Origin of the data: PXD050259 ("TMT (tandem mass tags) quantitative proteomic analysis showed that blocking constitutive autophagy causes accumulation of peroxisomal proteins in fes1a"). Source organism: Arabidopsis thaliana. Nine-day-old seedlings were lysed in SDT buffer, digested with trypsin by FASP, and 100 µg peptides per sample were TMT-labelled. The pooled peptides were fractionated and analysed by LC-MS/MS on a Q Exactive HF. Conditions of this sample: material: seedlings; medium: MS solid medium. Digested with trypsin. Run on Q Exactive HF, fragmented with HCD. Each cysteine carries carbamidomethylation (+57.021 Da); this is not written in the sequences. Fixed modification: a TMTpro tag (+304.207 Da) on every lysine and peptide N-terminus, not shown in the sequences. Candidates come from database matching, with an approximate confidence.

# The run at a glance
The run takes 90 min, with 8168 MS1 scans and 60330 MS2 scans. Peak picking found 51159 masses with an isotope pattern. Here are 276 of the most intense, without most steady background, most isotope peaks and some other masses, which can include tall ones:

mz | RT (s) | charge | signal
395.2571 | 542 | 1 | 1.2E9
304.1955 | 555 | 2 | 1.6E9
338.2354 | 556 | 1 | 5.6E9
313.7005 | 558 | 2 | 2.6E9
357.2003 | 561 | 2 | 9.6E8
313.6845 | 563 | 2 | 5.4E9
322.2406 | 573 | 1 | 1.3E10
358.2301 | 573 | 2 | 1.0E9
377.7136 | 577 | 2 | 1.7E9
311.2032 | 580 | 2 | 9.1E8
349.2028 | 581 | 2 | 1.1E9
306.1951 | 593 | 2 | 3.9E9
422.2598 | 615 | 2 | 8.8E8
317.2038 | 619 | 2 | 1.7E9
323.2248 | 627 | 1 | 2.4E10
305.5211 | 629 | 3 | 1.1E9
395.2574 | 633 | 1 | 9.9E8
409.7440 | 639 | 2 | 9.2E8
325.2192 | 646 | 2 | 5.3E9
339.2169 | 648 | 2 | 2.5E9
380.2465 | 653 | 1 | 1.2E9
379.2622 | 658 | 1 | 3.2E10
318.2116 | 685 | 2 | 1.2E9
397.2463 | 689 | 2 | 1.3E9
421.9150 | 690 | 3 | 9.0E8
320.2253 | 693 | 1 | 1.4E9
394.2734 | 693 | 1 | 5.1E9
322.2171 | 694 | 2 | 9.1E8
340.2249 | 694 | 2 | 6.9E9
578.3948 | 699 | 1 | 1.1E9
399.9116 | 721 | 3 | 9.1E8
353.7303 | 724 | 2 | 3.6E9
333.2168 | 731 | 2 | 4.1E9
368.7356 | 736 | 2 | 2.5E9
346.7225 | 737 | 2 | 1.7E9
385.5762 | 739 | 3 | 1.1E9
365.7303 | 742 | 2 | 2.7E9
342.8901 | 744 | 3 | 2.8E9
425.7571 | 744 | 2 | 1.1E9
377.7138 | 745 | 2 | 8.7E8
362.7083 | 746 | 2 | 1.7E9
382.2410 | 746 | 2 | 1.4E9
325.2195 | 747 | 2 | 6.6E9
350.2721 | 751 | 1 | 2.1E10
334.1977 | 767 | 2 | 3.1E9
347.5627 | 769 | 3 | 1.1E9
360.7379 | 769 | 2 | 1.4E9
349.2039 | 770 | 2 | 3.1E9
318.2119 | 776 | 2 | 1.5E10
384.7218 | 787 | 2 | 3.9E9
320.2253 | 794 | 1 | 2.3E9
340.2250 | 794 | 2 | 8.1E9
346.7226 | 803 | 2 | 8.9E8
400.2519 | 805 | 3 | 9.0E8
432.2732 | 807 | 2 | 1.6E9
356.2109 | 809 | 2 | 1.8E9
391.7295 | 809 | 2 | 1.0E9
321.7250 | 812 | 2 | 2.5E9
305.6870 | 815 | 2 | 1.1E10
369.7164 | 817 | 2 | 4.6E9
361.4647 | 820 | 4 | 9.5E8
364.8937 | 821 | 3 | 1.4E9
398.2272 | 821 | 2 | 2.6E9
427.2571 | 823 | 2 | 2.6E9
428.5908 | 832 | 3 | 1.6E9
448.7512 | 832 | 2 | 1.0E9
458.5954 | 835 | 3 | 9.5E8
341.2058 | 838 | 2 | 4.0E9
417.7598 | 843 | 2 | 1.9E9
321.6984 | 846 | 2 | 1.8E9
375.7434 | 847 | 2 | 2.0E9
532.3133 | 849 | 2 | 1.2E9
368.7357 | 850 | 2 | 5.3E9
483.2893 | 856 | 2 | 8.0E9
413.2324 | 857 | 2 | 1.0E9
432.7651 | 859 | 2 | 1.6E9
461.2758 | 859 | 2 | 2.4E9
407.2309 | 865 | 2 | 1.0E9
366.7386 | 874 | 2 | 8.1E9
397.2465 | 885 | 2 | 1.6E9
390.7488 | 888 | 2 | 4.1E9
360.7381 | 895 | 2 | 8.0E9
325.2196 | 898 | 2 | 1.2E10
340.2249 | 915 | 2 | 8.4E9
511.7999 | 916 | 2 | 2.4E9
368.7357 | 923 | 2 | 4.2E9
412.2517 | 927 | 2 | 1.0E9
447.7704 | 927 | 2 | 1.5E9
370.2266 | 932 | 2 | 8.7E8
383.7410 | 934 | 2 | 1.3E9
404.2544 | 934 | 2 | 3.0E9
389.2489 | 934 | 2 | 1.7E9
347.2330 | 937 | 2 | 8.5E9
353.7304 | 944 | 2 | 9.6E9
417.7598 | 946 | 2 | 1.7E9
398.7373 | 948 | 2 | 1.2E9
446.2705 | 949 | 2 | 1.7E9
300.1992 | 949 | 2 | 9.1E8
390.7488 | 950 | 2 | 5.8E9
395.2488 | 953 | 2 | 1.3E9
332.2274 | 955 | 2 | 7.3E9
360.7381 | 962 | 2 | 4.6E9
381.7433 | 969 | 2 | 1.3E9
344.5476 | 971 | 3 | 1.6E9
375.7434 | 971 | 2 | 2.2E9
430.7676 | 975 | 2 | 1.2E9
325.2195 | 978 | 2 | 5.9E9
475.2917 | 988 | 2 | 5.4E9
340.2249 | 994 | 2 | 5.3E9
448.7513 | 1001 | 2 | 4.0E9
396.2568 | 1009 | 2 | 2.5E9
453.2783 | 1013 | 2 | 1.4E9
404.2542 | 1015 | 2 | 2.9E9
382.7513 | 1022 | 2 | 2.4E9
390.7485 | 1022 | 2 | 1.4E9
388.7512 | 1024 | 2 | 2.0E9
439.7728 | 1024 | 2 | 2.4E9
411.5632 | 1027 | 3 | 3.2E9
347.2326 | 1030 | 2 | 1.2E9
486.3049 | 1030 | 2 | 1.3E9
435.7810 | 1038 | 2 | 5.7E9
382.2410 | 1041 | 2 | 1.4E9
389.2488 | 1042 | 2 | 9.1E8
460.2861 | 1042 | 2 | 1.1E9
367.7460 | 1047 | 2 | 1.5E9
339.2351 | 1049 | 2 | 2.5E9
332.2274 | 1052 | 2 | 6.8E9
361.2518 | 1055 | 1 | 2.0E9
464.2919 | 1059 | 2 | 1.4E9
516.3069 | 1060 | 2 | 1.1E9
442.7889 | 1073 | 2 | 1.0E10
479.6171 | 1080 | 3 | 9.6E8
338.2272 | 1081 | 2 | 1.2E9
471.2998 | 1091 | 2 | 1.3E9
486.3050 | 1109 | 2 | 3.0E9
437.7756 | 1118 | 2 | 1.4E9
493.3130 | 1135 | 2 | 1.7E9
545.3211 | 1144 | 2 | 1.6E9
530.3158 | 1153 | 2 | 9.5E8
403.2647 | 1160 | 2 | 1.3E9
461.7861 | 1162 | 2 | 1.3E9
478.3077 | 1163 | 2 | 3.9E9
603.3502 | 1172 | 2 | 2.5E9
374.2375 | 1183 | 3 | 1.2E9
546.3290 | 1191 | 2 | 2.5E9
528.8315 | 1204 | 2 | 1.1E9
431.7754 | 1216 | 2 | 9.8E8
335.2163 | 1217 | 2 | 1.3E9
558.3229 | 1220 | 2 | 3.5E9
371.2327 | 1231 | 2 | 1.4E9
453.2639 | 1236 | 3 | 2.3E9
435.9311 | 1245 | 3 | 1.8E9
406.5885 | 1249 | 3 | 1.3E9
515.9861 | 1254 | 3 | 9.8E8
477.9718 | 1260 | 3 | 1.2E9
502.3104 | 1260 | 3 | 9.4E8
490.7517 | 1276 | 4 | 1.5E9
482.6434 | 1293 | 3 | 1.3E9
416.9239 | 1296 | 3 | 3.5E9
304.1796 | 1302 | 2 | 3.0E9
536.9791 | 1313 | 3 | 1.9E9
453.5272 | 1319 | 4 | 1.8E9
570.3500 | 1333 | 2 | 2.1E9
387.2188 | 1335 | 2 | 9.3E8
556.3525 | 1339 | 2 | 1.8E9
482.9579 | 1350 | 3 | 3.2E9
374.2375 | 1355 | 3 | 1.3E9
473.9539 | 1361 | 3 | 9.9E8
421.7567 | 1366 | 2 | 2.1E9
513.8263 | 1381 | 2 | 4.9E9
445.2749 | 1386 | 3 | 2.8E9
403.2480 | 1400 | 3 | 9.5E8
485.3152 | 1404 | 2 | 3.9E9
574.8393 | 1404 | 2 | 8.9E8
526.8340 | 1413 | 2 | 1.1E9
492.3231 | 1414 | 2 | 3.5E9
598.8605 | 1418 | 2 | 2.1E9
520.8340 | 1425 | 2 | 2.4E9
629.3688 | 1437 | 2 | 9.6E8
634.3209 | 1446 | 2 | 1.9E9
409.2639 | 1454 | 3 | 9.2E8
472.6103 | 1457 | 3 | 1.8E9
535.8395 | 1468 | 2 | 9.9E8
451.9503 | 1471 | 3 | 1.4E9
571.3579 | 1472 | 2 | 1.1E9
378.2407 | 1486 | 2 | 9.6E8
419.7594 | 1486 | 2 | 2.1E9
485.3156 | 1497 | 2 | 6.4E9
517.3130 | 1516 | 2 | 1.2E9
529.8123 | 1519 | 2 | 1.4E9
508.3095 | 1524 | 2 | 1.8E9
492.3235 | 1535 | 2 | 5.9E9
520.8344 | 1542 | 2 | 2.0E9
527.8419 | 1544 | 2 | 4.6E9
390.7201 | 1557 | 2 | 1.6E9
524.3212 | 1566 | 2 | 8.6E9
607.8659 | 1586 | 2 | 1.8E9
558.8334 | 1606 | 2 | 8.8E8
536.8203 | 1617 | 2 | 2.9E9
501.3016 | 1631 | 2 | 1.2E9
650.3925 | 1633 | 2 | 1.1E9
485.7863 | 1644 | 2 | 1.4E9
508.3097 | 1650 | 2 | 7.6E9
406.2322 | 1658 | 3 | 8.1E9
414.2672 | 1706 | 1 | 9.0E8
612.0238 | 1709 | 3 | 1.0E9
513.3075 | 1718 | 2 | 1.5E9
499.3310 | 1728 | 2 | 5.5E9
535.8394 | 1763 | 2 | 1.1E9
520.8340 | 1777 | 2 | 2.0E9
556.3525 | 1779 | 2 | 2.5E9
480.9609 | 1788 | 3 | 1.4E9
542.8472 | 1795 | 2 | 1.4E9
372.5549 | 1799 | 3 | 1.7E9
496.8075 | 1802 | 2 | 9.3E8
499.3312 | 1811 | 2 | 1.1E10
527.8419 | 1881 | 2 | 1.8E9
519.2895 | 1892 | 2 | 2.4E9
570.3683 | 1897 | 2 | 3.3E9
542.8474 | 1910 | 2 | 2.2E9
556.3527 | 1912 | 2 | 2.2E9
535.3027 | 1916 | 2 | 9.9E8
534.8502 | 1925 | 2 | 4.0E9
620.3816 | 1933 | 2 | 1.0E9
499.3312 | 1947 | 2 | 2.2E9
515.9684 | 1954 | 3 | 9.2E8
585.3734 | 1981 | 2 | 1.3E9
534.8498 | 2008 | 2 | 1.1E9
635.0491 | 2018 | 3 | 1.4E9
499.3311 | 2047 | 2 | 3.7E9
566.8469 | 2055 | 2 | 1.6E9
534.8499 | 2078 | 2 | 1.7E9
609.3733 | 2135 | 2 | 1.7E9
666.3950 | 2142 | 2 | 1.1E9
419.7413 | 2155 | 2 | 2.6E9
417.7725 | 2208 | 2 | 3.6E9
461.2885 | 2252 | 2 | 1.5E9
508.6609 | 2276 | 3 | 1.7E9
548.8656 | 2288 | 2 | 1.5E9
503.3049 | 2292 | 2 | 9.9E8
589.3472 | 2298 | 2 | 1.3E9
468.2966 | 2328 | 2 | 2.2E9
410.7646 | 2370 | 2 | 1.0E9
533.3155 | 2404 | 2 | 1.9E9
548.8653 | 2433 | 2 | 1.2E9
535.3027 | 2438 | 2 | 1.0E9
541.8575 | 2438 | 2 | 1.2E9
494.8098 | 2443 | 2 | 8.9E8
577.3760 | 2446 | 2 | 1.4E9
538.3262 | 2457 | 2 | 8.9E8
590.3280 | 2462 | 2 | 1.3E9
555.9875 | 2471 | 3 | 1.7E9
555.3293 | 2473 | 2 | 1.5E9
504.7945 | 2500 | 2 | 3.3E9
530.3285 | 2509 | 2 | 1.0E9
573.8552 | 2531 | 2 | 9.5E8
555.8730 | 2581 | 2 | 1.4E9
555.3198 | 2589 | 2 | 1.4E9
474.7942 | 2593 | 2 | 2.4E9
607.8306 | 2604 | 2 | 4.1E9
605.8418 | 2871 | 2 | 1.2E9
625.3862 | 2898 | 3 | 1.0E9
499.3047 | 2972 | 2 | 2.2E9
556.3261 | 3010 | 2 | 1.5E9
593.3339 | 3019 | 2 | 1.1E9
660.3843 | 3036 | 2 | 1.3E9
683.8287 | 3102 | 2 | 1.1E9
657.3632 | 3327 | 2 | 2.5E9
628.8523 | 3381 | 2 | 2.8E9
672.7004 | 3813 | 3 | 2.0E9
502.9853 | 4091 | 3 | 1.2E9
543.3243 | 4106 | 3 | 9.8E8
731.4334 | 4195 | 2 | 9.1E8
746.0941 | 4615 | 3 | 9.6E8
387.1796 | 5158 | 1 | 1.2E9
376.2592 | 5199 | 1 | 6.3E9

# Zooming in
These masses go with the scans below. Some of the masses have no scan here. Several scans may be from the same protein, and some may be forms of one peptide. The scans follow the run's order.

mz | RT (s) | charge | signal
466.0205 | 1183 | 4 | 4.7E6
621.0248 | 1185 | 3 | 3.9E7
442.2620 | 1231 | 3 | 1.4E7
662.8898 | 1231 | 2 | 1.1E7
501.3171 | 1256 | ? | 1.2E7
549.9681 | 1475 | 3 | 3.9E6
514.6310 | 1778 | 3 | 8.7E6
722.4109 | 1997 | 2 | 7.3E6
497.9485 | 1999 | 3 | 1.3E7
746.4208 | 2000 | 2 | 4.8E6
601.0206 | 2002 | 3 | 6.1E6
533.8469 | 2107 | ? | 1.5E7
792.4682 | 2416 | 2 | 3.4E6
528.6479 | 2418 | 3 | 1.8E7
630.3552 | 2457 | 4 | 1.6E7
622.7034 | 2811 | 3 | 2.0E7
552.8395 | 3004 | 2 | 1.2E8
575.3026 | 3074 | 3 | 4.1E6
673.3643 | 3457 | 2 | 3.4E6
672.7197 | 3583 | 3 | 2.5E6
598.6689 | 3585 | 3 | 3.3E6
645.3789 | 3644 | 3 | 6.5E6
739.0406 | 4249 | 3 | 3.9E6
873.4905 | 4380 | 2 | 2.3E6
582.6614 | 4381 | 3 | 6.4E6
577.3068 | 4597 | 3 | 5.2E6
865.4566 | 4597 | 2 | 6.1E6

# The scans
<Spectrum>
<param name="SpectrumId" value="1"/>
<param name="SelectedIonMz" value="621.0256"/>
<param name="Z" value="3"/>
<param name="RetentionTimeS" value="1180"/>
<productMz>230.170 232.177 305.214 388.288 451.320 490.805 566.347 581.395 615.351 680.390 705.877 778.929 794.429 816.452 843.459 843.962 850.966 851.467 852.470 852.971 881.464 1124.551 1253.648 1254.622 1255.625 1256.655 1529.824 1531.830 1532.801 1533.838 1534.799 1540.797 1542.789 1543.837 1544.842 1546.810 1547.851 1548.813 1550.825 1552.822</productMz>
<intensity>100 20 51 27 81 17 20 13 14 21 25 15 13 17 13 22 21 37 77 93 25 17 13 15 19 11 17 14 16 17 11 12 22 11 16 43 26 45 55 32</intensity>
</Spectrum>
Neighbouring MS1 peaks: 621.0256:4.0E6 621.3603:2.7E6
ID: KNESNNDK
Probability: 99%
Alternative assignments: none found
Source protein: Zeaxanthin epoxidase, chloroplastic (ZEP, Q9FGC7)
Fragment ions: 305.214 cleaved tag, 451.320 y1, 490.805 b3^2, 566.347 y2, 615.351 p-17^3, 680.390 y3, 705.877 b7^2, 794.429 y4, 881.464 y5, 1124.551 y7

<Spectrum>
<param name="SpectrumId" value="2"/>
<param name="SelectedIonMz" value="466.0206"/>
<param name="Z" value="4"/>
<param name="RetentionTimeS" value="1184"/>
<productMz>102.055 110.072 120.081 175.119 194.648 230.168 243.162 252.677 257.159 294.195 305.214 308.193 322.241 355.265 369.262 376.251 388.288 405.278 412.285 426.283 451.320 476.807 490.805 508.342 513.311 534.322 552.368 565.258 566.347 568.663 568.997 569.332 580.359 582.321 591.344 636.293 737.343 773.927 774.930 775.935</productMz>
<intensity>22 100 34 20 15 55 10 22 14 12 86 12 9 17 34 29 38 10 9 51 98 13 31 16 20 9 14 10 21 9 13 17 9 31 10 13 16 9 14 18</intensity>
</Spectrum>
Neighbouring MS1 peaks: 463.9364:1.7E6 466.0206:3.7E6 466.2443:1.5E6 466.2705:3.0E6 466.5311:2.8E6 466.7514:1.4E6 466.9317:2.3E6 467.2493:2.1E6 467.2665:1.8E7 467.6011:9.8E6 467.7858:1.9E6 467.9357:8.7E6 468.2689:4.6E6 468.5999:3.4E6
Same neutral mass as scan 1, at another charge and at about the same time. Recurring here: that scan's b3^2, y1 and y2.
ID: KNESNNDK
Probability: 99%
Alternative assignments: none found
Source protein: Zeaxanthin epoxidase, chloroplastic (ZEP, Q9FGC7)
Fragment ions: 102.055 imm. E, 305.214 cleaved tag, 369.262 b1^2, 426.283 b2^2, 451.320 y1, 490.805 b3^2, 534.322 b4^2, 566.347 y2, 591.344 b5^2

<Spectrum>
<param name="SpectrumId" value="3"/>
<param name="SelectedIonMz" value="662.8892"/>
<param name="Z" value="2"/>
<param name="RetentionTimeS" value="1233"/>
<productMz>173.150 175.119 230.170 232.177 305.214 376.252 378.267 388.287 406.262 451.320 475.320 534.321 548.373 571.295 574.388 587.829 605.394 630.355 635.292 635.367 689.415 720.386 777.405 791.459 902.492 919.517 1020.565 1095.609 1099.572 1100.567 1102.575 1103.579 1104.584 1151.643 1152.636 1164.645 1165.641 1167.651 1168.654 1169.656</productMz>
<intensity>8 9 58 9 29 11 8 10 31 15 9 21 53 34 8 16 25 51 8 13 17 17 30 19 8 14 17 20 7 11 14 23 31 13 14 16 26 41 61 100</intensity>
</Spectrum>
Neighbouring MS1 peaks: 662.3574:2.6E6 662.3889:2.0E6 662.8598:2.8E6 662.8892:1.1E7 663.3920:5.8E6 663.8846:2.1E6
ID: TQEGGPK
Probability: 99%
Alternative assignments: none found
Source protein: Gibberellin-regulated protein 4 (GASA4, P46690)
Fragment ions: 305.214 cleaved tag, 378.267 a1, 406.262 b1, 451.320 y1, 534.321 b2, 548.373 y2, 605.394 y3, 635.367 a3, 720.386 b4, 777.405 b5, 791.459 y5, 902.492 y6-17, 919.517 y6

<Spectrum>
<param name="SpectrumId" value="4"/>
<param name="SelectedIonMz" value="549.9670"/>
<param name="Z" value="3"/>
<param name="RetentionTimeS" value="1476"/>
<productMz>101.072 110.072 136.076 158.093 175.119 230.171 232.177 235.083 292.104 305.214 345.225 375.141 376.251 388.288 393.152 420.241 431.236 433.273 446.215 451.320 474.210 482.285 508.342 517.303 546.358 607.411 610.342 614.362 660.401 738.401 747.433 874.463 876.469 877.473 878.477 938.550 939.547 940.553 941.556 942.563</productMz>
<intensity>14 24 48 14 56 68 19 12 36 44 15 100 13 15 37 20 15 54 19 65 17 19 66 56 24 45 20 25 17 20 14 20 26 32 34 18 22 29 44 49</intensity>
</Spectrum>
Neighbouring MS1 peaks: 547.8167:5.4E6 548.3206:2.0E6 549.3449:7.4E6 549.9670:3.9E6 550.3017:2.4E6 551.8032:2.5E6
ID: QLNSYQQHAVR
Probability: 99%
Alternative assignments: none found
Source protein: Putative ion channel POLLUX-like 1 (At5g02940, Q8VZM7)
Fragment ions: 101.072 imm. Q, 110.072 imm. H, 136.076 imm. Y, 158.093 y1-17, 175.119 y1, 305.214 cleaved tag, 345.225 y3, 433.273 b1, 482.285 y4, 546.358 b2, 610.342 y5, 660.401 b3, 738.401 y6, 747.433 b4

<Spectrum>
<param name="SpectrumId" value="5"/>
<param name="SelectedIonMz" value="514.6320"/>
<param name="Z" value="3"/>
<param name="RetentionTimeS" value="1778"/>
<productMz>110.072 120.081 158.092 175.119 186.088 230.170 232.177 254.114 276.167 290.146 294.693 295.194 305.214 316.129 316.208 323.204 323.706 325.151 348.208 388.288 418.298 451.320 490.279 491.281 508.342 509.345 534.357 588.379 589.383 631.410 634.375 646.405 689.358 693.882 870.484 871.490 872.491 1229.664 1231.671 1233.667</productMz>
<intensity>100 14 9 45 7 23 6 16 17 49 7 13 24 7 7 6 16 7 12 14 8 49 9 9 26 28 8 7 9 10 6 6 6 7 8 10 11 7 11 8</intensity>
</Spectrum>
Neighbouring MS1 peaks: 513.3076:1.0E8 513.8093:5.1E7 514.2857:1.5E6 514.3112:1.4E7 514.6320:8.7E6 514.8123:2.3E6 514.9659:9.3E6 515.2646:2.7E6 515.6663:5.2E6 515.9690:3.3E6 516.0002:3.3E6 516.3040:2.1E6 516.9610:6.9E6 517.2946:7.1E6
ID: LTDKADDR
Probability: 75%
Alternative assignments: none found
Source protein: Zeaxanthin epoxidase, chloroplastic (ZEP, Q9FGC7), if the peptide is right
Fragment ions: 158.092 y1-17, 175.119 y1, 290.146 y2, 305.214 cleaved tag, 418.298 b1, 634.375 b3

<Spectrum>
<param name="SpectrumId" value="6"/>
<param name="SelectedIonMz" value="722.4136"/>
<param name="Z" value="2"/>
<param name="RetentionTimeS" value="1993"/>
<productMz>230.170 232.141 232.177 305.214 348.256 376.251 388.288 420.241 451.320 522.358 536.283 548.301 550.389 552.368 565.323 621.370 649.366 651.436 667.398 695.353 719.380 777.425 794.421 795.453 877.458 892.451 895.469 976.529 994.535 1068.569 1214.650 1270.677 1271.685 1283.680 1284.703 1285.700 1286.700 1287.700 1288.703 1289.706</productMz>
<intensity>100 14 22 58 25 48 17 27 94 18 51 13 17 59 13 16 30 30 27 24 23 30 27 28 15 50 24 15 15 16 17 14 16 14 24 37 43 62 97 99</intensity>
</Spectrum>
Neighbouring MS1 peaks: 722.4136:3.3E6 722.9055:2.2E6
ID: ACIQDTK
Probability: 99%
Alternative assignments: none found
Source protein: Cytochrome P450 83A1 (CYP83A1, P48421)
Fragment ions: 305.214 cleaved tag, 348.256 a1, 376.251 b1, 451.320 y1, 536.283 b2, 552.368 y2, 621.370 a3, 649.366 b3, 667.398 y3, 777.425 b4, 795.453 y4, 892.451 b5, 1068.569 y6

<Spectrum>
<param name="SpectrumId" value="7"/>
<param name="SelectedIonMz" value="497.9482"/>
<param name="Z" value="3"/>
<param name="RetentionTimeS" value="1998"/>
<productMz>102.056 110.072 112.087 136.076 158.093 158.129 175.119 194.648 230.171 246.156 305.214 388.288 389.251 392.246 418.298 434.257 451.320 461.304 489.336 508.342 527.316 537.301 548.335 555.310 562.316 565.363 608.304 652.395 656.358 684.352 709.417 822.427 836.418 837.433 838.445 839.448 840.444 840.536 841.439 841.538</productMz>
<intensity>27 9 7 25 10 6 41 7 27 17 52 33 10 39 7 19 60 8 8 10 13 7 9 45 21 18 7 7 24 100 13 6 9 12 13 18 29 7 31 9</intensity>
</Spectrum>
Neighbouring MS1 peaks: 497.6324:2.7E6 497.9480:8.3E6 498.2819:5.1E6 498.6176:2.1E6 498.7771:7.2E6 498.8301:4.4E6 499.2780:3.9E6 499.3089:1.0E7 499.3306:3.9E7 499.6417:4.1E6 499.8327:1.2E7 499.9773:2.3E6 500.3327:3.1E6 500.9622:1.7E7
ID: SYEVGSNK
Probability: 99%
Alternative assignments: none found
Source protein: Oleoyl-acyl carrier protein thioesterase 1, chloroplastic (FATA, Q42561)
Fragment ions: 102.056 imm. E, 136.076 imm. Y, 305.214 cleaved tag, 392.246 b1, 451.320 y1, 527.316 a2, 537.301 b2-18, 548.335 y2-17, 555.310 b2, 565.363 y2, 652.395 y3, 656.358 a3, 684.352 b3, 709.417 y4, 822.427 b5-18, 840.444 b5

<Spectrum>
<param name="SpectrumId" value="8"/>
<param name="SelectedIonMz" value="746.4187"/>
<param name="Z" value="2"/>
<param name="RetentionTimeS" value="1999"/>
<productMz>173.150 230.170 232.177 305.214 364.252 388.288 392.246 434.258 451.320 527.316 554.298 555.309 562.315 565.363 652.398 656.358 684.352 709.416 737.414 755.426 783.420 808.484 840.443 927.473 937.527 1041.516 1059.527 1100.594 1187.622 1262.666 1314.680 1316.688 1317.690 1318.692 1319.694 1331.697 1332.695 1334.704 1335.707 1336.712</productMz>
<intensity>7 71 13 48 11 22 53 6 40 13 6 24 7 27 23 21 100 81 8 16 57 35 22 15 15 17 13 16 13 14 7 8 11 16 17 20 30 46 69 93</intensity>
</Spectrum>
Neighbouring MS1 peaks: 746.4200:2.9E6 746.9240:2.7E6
The same neutral mass as scan 7, at another charge and at about the same time. Shared peaks include scan 7's b1, b2, b3, b5, y1, y2, y3 and y4.
ID: SYEVGSNK
Probability: 99%
Alternative assignments: none found
Source protein: Oleoyl-acyl carrier protein thioesterase 1, chloroplastic (FATA, Q42561)
Fragment ions: 305.214 cleaved tag, 364.252 a1, 392.246 b1, 451.320 y1, 527.316 a2, 555.309 b2, 565.363 y2, 652.398 y3, 656.358 a3, 684.352 b3, 709.416 y4, 737.414 p-18^2, 755.426 a4, 783.420 b4, 808.484 y5, 840.443 b5, 927.473 b6, 937.527 y6, 1041.516 b7, 1100.594 y7

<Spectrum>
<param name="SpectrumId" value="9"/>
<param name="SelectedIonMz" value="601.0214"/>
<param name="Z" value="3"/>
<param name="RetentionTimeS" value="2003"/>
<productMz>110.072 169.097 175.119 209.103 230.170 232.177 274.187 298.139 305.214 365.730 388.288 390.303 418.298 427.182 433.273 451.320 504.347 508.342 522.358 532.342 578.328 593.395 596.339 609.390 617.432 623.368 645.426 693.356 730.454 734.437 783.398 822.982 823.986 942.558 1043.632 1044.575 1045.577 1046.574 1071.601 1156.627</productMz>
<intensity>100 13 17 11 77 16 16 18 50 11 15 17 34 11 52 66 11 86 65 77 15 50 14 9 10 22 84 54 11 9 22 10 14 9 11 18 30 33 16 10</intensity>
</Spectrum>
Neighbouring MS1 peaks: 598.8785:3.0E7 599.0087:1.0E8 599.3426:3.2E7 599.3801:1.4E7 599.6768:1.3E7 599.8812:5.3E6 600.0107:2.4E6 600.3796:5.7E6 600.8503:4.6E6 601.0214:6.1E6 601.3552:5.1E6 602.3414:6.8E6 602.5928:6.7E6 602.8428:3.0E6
ID: QVIPAEEHAAK
Probability: 99%
Alternative assignments: none found
Source protein: Carboxyvinyl-carboxyphosphonate phosphorylmutase, chloroplastic (At1g77060, O49290)
Fragment ions: 110.072 imm. H, 169.097 int. PA, 209.103 int. HA, 298.139 int. PAE, 305.214 cleaved tag, 365.730 y4^2, 427.182 int. PAEE, 433.273 b1, 451.320 y1, 504.347 a2, 522.358 y2, 532.342 b2, 593.395 y3, 617.432 a3, 645.426 b3, 730.454 y4, 942.558 b6, 1071.601 b7, 1156.627 y8

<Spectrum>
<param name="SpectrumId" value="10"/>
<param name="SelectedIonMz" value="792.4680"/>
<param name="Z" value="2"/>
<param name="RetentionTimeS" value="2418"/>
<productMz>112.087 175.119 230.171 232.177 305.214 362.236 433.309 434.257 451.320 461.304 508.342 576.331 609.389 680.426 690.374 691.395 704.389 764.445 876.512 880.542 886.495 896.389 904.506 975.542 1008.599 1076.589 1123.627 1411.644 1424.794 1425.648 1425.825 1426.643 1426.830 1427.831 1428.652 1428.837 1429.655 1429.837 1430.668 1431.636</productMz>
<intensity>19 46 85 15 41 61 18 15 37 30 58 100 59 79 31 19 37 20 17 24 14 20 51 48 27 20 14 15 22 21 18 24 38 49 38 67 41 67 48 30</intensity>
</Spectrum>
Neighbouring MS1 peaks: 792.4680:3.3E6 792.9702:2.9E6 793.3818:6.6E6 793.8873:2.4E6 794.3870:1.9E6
ID: GVDQSIATGK
Probability: 99%
Alternative assignments: none found
Source protein: Putative ion channel POLLUX-like 1 (At5g02940, Q8VZM7)
Fragment ions: 305.214 cleaved tag, 362.236 b1, 433.309 a2, 451.320 y1, 461.304 b2, 508.342 y2, 576.331 b3, 609.389 y3, 680.426 y4, 704.389 b4, 876.512 a6, 880.542 y6, 886.495 b6-18, 904.506 b6, 975.542 b7, 1008.599 y7, 1076.589 b8, 1123.627 y8

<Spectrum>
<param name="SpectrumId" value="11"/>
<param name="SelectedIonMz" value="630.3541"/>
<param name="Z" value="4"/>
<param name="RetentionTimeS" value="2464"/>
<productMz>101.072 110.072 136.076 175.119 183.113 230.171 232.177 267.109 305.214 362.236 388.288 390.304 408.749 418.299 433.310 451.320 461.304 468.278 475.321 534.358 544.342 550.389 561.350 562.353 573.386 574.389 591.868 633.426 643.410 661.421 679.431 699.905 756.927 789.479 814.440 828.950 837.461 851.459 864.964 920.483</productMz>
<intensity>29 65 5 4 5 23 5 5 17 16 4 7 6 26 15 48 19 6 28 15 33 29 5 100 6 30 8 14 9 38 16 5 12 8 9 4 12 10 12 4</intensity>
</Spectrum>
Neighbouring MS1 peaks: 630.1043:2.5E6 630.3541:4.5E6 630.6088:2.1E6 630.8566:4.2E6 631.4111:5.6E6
ID: LGSVQTDNTDRPIHEVK at M+1
Probability: 99%
Alternative assignments: none found
Source protein: Peptidyl-prolyl cis-trans isomerase CYP18-2 (CYP18-2, Q9SIH1)
Fragment ions: 101.072 imm. Q, 110.072 imm. H, 267.109 int. HE, 305.214 cleaved tag, 390.304 a1, 408.749 y4^2, 418.299 b1, 433.310 y1-18, 451.320 y1, 475.321 b2, 534.358 a3, 544.342 b3-18, 550.389 y2, 562.353 b3, 591.868 y7^2, 633.426 a4, 643.410 b4-18, 661.421 b4, 679.431 y3, 699.905 y9^2, 756.927 y10^2, 789.479 b5, 814.440 y11^2, 851.459 b13^2, 864.964 y12^2, 920.483 y13-17^2

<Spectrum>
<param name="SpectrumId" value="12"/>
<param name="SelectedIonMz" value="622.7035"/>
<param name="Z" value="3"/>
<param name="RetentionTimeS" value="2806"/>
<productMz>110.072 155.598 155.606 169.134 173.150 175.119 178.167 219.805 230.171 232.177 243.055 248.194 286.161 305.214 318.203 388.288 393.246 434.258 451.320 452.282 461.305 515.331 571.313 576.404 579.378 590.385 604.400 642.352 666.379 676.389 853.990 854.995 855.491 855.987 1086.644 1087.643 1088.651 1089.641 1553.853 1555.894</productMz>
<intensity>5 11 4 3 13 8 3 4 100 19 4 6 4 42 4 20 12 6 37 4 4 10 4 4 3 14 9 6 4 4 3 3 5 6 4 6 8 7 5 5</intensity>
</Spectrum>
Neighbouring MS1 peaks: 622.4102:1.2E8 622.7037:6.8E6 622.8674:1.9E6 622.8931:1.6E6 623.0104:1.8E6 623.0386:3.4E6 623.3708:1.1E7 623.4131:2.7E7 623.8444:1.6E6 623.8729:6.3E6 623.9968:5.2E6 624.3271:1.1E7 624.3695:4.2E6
ID: AGLKEEDVLQR
Probability: 60%
Alternative assignments: none found
Source protein: Cysteine--tRNA ligase, chloroplastic/mitochondrial (SYCO, F4IPY2), if the peptide is right
Fragment ions: 175.119 y1, 305.214 cleaved tag, 515.331 y4, 676.389 b7^2

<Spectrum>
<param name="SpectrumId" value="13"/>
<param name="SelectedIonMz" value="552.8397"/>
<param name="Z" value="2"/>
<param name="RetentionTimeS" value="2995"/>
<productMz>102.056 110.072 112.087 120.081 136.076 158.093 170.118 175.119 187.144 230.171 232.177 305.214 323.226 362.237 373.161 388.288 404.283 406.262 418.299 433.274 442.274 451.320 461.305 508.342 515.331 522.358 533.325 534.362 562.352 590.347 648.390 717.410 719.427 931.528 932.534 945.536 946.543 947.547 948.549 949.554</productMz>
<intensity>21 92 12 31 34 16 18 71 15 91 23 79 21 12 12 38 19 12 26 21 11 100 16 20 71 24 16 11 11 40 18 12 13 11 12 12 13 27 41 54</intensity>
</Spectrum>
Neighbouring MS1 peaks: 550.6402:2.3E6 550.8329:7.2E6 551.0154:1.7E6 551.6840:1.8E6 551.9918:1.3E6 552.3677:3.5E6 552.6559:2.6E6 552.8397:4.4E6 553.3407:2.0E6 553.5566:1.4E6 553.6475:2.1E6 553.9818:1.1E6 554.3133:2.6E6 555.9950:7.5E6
ID: unknown

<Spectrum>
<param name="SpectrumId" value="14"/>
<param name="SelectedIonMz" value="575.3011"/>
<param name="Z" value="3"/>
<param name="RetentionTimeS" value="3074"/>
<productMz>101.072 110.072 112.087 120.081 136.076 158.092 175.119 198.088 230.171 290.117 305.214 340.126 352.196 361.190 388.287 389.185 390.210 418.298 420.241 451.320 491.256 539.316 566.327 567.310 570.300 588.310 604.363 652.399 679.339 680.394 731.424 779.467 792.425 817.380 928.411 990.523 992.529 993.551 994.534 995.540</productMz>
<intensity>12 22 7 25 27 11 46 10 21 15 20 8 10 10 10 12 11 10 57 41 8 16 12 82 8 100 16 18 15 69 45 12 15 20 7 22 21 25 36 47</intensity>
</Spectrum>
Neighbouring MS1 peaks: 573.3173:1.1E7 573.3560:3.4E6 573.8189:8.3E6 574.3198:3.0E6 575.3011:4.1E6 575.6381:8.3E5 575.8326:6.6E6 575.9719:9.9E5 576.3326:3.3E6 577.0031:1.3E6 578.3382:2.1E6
ID: DFIVQGGDPTGTGR
Probability: 99%
Alternative assignments: none found
Source protein: Peptidyl-prolyl cis-trans isomerase CYP18-2 (CYP18-2, Q9SIH1)
Fragment ions: 101.072 imm. Q, 112.087 imm. R-17, 120.081 imm. F, 158.092 y1-17, 175.119 y1, 305.214 cleaved tag, 390.210 y4, 420.241 b1, 491.256 y5, 539.316 a2, 567.310 b2, 570.300 y6-18, 588.310 y6, 652.399 a3, 680.394 b3, 779.467 b4, 817.380 y9, 928.411 y10-17

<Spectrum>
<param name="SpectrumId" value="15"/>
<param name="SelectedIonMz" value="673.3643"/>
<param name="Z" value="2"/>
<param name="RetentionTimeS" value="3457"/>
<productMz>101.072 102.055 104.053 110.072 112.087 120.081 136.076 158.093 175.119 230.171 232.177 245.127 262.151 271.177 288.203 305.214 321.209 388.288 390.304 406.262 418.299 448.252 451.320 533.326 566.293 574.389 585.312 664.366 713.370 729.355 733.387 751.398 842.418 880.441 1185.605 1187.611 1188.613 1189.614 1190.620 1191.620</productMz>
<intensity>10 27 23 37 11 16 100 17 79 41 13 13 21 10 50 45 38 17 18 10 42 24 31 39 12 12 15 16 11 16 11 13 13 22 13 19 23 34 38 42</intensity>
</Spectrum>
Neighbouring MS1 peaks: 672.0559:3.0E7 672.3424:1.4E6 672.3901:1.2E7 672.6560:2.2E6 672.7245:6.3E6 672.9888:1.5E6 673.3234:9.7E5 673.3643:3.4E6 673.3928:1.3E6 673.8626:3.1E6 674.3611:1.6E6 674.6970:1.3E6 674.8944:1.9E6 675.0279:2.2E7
ID: TCYLSELR
Probability: 90%
Alternative assignments: none found
Source protein: 3-dehydroquinate synthase (At3g28760, B9DHA5)
Fragment ions: 102.055 imm. E, 112.087 imm. R-17, 136.076 imm. Y, 158.093 y1-17, 175.119 y1, 271.177 y2-17, 288.203 y2, 305.214 cleaved tag, 406.262 b1, 566.293 b2, 729.355 b3
Probable second peptide in the scan: IDMSEYMEQHSVSR (3+, m/z 672.66): 262.151 y2, 448.252 y4, 533.326 b2, 585.312 y5, 664.366 b3, 713.370 y6, 751.398 b4, 880.441 b5

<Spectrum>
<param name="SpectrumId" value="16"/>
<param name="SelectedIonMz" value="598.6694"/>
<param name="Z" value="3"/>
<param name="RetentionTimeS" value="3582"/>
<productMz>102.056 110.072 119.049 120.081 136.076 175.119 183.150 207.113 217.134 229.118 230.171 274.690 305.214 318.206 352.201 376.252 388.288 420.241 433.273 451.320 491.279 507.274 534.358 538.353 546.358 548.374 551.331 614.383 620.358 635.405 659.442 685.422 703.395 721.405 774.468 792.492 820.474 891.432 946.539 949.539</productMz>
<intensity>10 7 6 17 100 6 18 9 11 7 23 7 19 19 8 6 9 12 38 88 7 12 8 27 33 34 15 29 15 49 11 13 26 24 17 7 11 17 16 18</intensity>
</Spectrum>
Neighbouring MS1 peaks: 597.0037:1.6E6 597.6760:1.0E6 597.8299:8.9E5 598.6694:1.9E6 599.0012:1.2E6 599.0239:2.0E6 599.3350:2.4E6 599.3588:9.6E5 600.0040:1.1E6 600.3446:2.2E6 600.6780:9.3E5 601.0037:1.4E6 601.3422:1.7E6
ID: QILDN[+0.9840]GYAYK
Probability: 90%
Alternative assignments: none found
Source protein: Cysteine--tRNA ligase, chloroplastic/mitochondrial (SYCO, F4IPY2)
Fragment ions: 136.076 imm. Y, 229.118 int. LD, 305.214 cleaved tag, 433.273 b1, 451.320 y1, 546.358 b2, 614.383 y2, 659.442 b3, 685.422 y3, 774.468 b4

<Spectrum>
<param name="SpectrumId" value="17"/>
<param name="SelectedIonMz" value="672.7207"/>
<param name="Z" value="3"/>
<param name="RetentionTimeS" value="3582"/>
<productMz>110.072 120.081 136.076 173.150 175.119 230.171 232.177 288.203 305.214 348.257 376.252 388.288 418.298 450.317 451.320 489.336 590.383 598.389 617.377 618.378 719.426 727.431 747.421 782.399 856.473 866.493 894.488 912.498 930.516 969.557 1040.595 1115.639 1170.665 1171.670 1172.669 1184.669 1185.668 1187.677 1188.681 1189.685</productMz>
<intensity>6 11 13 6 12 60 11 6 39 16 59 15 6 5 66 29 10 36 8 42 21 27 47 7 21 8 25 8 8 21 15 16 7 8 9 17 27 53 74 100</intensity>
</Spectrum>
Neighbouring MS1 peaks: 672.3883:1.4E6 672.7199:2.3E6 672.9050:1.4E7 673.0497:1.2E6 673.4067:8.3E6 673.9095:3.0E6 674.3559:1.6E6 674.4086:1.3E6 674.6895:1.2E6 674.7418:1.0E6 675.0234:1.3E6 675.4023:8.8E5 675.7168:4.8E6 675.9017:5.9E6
ID: NFTDVDDKIIAR at M+1
Probability: 30%
Alternative assignments: none found
Source protein: Cysteine--tRNA ligase, chloroplastic/mitochondrial (SYCO, F4IPY2), if the peptide is right
Fragment ions: 120.081 imm. F, 175.119 y1, 305.214 cleaved tag, 617.377 y8^2, 782.399 b4, 912.498 b11-17^2

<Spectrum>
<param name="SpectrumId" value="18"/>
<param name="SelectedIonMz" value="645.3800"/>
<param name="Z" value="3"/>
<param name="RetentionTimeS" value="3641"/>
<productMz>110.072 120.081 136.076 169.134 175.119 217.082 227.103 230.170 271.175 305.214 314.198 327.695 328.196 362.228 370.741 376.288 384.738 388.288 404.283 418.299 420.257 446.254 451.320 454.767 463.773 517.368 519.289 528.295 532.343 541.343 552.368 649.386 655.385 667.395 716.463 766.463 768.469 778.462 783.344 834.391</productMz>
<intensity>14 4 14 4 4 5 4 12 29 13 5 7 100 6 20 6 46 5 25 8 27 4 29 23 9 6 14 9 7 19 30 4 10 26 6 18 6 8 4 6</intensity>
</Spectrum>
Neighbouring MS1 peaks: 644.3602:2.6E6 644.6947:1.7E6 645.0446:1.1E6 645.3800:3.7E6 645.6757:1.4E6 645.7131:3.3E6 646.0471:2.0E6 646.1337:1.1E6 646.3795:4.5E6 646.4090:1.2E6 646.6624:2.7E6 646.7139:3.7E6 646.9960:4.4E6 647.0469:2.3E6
ID: VHNLASEIVDTK
Probability: 99%
Alternative assignments: none found
Source protein: Putative ion channel POLLUX-like 1 (At5g02940, Q8VZM7)
Fragment ions: 110.072 imm. H, 217.082 int. SE, 271.175 b2^2, 305.214 cleaved tag, 328.196 b3^2, 376.288 a1, 384.738 b4^2, 404.283 b1, 420.257 b5^2, 451.320 y1, 454.767 b6-18^2, 463.773 b6^2, 519.289 b7-18^2, 528.295 b7^2, 541.343 b2, 552.368 y2, 649.386 y3-18, 655.385 b3, 667.395 y3, 766.463 y4, 768.469 b4

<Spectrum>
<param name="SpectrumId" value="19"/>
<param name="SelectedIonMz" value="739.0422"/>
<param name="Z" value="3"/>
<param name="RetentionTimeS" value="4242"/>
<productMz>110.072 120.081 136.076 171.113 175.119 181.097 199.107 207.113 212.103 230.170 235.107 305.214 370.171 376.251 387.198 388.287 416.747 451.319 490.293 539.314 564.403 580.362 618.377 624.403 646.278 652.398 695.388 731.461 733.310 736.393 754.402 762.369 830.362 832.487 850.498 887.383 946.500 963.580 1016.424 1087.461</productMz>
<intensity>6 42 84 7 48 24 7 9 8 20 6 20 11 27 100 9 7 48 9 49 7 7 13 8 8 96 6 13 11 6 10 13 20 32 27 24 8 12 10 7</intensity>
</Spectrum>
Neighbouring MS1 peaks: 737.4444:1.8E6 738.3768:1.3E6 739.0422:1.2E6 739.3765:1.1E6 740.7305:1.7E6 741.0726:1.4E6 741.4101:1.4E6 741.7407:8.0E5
ID: NNNDLAYFTYDEK
Probability: 90%
Alternative assignments: none found
Source protein: E3 ubiquitin-protein ligase CSU1 (CSU1, Q9SY88)
Fragment ions: 120.081 imm. F, 136.076 imm. Y, 305.214 cleaved tag, 451.319 y1, 580.362 y2, 695.388 y3, 762.369 b4
Probable second peptide in the scan: AYLPTLYAEGPSGSDPDR (3+, m/z 738.37): 175.119 y1, 387.198 y3, 539.314 b2, 646.278 y6, 652.398 b3, 733.310 y7, 830.362 y8, 850.498 b5, 887.383 y9, 963.580 b6, 1016.424 y10, 1087.461 y11

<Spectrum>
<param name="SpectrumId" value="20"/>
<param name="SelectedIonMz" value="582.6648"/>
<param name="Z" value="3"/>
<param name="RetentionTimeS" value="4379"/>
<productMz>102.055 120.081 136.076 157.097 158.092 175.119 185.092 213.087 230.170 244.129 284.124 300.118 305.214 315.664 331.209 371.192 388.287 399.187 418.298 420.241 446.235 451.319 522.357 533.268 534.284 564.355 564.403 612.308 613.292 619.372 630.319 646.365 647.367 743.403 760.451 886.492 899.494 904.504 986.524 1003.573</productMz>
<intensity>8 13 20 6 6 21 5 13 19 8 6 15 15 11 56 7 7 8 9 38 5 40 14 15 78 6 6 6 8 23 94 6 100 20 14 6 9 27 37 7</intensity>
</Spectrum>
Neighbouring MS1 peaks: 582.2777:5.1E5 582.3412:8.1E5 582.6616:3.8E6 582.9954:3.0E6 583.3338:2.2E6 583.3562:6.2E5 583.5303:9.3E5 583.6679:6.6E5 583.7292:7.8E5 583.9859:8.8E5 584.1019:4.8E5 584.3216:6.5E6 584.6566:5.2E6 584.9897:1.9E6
ID: N[+0.9840]NLISGVIPSDVGR
Probability: 95%
Alternative assignments: none found
Source protein: Leucine-rich repeat-containing N-terminal plant-type domain-containing protein (AN1_LOCUS13511, A0A654F948)
Fragment ions: 157.097 int. GV, 158.092 y1-17, 175.119 y1, 185.092 int. PS, 244.129 int. SGV, 300.118 int. PSD, 305.214 cleaved tag, 315.664 y6^2, 331.209 y3, 399.187 int. PSDV, 420.241 b1, 446.235 y4, 533.268 y5, 534.284 b2, 612.308 y6-18, 613.292 y6-17, 619.372 a3, 630.319 y6, 647.367 b3, 743.403 y7, 760.451 b4, 886.492 b6-18, 899.494 y9, 904.504 b6, 986.524 y10, 1003.573 b7

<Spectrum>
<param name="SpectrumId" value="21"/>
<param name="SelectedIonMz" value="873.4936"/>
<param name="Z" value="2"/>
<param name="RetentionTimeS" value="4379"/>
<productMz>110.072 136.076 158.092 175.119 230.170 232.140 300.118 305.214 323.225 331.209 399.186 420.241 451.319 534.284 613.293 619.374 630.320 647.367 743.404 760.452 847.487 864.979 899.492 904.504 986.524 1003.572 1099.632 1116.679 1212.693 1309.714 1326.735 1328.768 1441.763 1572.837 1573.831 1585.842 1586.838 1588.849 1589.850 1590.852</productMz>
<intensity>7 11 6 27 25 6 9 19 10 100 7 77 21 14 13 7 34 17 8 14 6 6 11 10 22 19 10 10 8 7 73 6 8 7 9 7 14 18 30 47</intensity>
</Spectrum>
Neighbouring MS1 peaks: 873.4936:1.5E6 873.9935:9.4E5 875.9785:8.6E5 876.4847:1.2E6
Same neutral mass as scan 20, at another charge and at about the same time. Recurring here: that scan's b6, b7, y1, y3, y6, y7, y9 and y10.
ID: N[+0.9840]NLISGVIPSDVGR
Probability: 99%
Alternative assignments: none found
Source protein: Leucine-rich repeat-containing N-terminal plant-type domain-containing protein (AN1_LOCUS13511, A0A654F948)
Fragment ions: 158.092 y1-17, 175.119 y1, 232.140 y2, 300.118 int. PSD, 305.214 cleaved tag, 331.209 y3, 399.186 int. PSDV, 420.241 b1, 534.284 b2, 613.293 y6-17, 619.374 a3, 630.320 y6, 647.367 b3, 743.404 y7, 760.452 b4, 847.487 b5, 864.979 p-17^2, 899.492 y9, 904.504 b6, 986.524 y10, 1003.572 b7, 1212.693 y12, 1309.714 y13-17, 1326.735 y13

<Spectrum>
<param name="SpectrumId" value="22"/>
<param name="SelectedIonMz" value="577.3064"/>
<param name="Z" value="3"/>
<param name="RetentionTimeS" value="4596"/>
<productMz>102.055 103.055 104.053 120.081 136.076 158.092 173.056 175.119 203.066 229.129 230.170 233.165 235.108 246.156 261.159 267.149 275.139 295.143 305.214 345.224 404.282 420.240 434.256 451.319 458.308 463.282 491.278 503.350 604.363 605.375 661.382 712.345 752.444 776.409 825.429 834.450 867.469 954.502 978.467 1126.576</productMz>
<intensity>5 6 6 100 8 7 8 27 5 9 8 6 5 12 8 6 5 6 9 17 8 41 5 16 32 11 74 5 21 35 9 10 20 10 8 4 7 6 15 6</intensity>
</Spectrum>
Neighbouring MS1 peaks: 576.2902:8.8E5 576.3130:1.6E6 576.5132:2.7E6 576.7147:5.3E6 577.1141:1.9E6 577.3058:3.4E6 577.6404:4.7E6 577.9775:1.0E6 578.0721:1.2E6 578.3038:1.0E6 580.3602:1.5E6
ID: DAIGDSDFFLVAR
Probability: 99%
Alternative assignments: none found
Source protein: Carboxyvinyl-carboxyphosphonate phosphorylmutase, chloroplastic (At1g77060, O49290)
Fragment ions: 120.081 imm. F, 158.092 y1-17, 173.056 int. GD, 175.119 y1, 203.066 int. DS, 229.129 y2-17, 233.165 int. FL-28, 246.156 y2, 261.159 int. FL, 267.149 int. FF-28, 295.143 int. FF, 305.214 cleaved tag, 345.224 y3, 420.240 b1, 458.308 y4, 463.282 a2, 491.278 b2, 604.363 b3, 605.375 y5, 661.382 b4, 752.444 y6, 776.409 b5, 867.469 y7, 954.502 y8, 978.467 b7

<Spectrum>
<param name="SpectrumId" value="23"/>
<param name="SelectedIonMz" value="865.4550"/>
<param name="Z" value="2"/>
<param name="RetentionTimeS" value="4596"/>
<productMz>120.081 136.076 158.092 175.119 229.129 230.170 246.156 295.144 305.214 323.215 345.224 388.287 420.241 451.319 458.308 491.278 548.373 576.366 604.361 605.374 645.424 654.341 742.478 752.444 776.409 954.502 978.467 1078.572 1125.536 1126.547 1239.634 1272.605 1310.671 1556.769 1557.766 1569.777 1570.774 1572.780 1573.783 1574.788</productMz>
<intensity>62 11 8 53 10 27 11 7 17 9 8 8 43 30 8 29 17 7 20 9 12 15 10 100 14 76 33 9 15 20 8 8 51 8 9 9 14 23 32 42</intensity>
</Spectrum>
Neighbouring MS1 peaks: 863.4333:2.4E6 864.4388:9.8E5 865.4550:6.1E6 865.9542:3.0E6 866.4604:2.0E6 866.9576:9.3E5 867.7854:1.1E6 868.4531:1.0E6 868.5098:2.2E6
The same neutral mass as scan 22, in a different charge state and at about the same time. Shared peaks include that scan's b7, y1, y2, y3, y4, y5, y6 and y8.
ID: DAIGDSDFFLVAR
Probability: 99%
Alternative assignments: none found
Source protein: Carboxyvinyl-carboxyphosphonate phosphorylmutase, chloroplastic (At1g77060, O49290)
Fragment ions: 120.081 imm. F, 158.092 y1-17, 175.119 y1, 229.129 y2-17, 246.156 y2, 295.144 int. FF, 305.214 cleaved tag, 345.224 y3, 420.241 b1, 458.308 y4, 491.278 b2, 576.366 a3, 604.361 b3, 605.374 y5, 752.444 y6, 776.409 b5, 954.502 y8, 978.467 b7, 1125.536 b8, 1126.547 y10, 1239.634 y11, 1272.605 b9, 1310.671 y12

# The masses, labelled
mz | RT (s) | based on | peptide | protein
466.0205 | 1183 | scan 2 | KNESNNDK | ZEP
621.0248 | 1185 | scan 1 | KNESNNDK | ZEP
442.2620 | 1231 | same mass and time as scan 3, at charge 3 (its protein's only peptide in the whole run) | TQEGGPK | GASA4 (rests on one peptide)
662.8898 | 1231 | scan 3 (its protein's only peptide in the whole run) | TQEGGPK | GASA4 (rests on one peptide)
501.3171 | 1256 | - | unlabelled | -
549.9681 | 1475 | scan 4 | QLNSYQQHAVR | At5g02940
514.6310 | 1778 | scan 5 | LTDKADDR (uncertain) | ZEP, if the peptide is right
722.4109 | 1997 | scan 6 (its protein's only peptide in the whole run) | ACIQDTK | CYP83A1 (rests on one peptide)
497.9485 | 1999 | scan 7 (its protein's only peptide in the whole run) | SYEVGSNK | FATA (rests on one peptide)
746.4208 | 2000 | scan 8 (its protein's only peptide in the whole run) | SYEVGSNK | FATA (rests on one peptide)
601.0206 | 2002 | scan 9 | QVIPAEEHAAK | At1g77060
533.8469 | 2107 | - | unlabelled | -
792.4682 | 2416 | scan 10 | GVDQSIATGK | At5g02940
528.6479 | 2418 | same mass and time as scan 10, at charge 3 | GVDQSIATGK | At5g02940
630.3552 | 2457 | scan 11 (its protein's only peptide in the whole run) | LGSVQTDNTDRPIHEVK at M+1 | CYP18-2 (rests on one peptide)
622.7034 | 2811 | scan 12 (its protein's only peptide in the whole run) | AGLKEEDVLQR (uncertain) | SYCO, if the peptide is right (rests on one peptide)
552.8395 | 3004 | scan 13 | unlabelled | -
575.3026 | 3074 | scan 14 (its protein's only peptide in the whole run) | DFIVQGGDPTGTGR | CYP18-2 (rests on one peptide)
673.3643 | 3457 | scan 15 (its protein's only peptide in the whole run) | TCYLSELR | 3-dehydroquinate synthase (B9DHA5) (rests on one peptide)
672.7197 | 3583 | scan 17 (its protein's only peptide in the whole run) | NFTDVDDKIIAR at M+1 (only a guess) | SYCO, if the peptide is right (rests on one peptide)
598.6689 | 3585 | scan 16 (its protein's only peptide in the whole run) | QILDN[+0.9840]GYAYK | SYCO (rests on one peptide)
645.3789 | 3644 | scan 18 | VHNLASEIVDTK | At5g02940
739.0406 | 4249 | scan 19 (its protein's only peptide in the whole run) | NNNDLAYFTYDEK | CSU1 (rests on one peptide)
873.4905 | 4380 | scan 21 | N[+0.9840]NLISGVIPSDVGR | Leucine-rich repeat-containing N-terminal plant-type domain-containing protein (A0A654F948)
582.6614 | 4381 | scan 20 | N[+0.9840]NLISGVIPSDVGR | Leucine-rich repeat-containing N-terminal plant-type domain-containing protein (A0A654F948)
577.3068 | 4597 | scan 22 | DAIGDSDFFLVAR | At1g77060
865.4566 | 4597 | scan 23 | DAIGDSDFFLVAR | At1g77060

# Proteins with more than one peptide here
- Scans 4, 10 and 18: 3 peptides of Putative ion channel POLLUX-like 1 (At5g02940, Q8VZM7). These scans cover residues 276-286, 592-601 and 680-691 of its 813 residues.
- Scans 9, 22 and 23: 2 peptides of Carboxyvinyl-carboxyphosphonate phosphorylmutase, chloroplastic (At1g77060, O49290). These scans cover residues 165-175 and 181-193 of its 339 residues.
- Scans 11 and 14: 2 peptides of Peptidyl-prolyl cis-trans isomerase CYP18-2 (CYP18-2, Q9SIH1). These scans cover residues 57-70 and 140-156 of its 164 residues.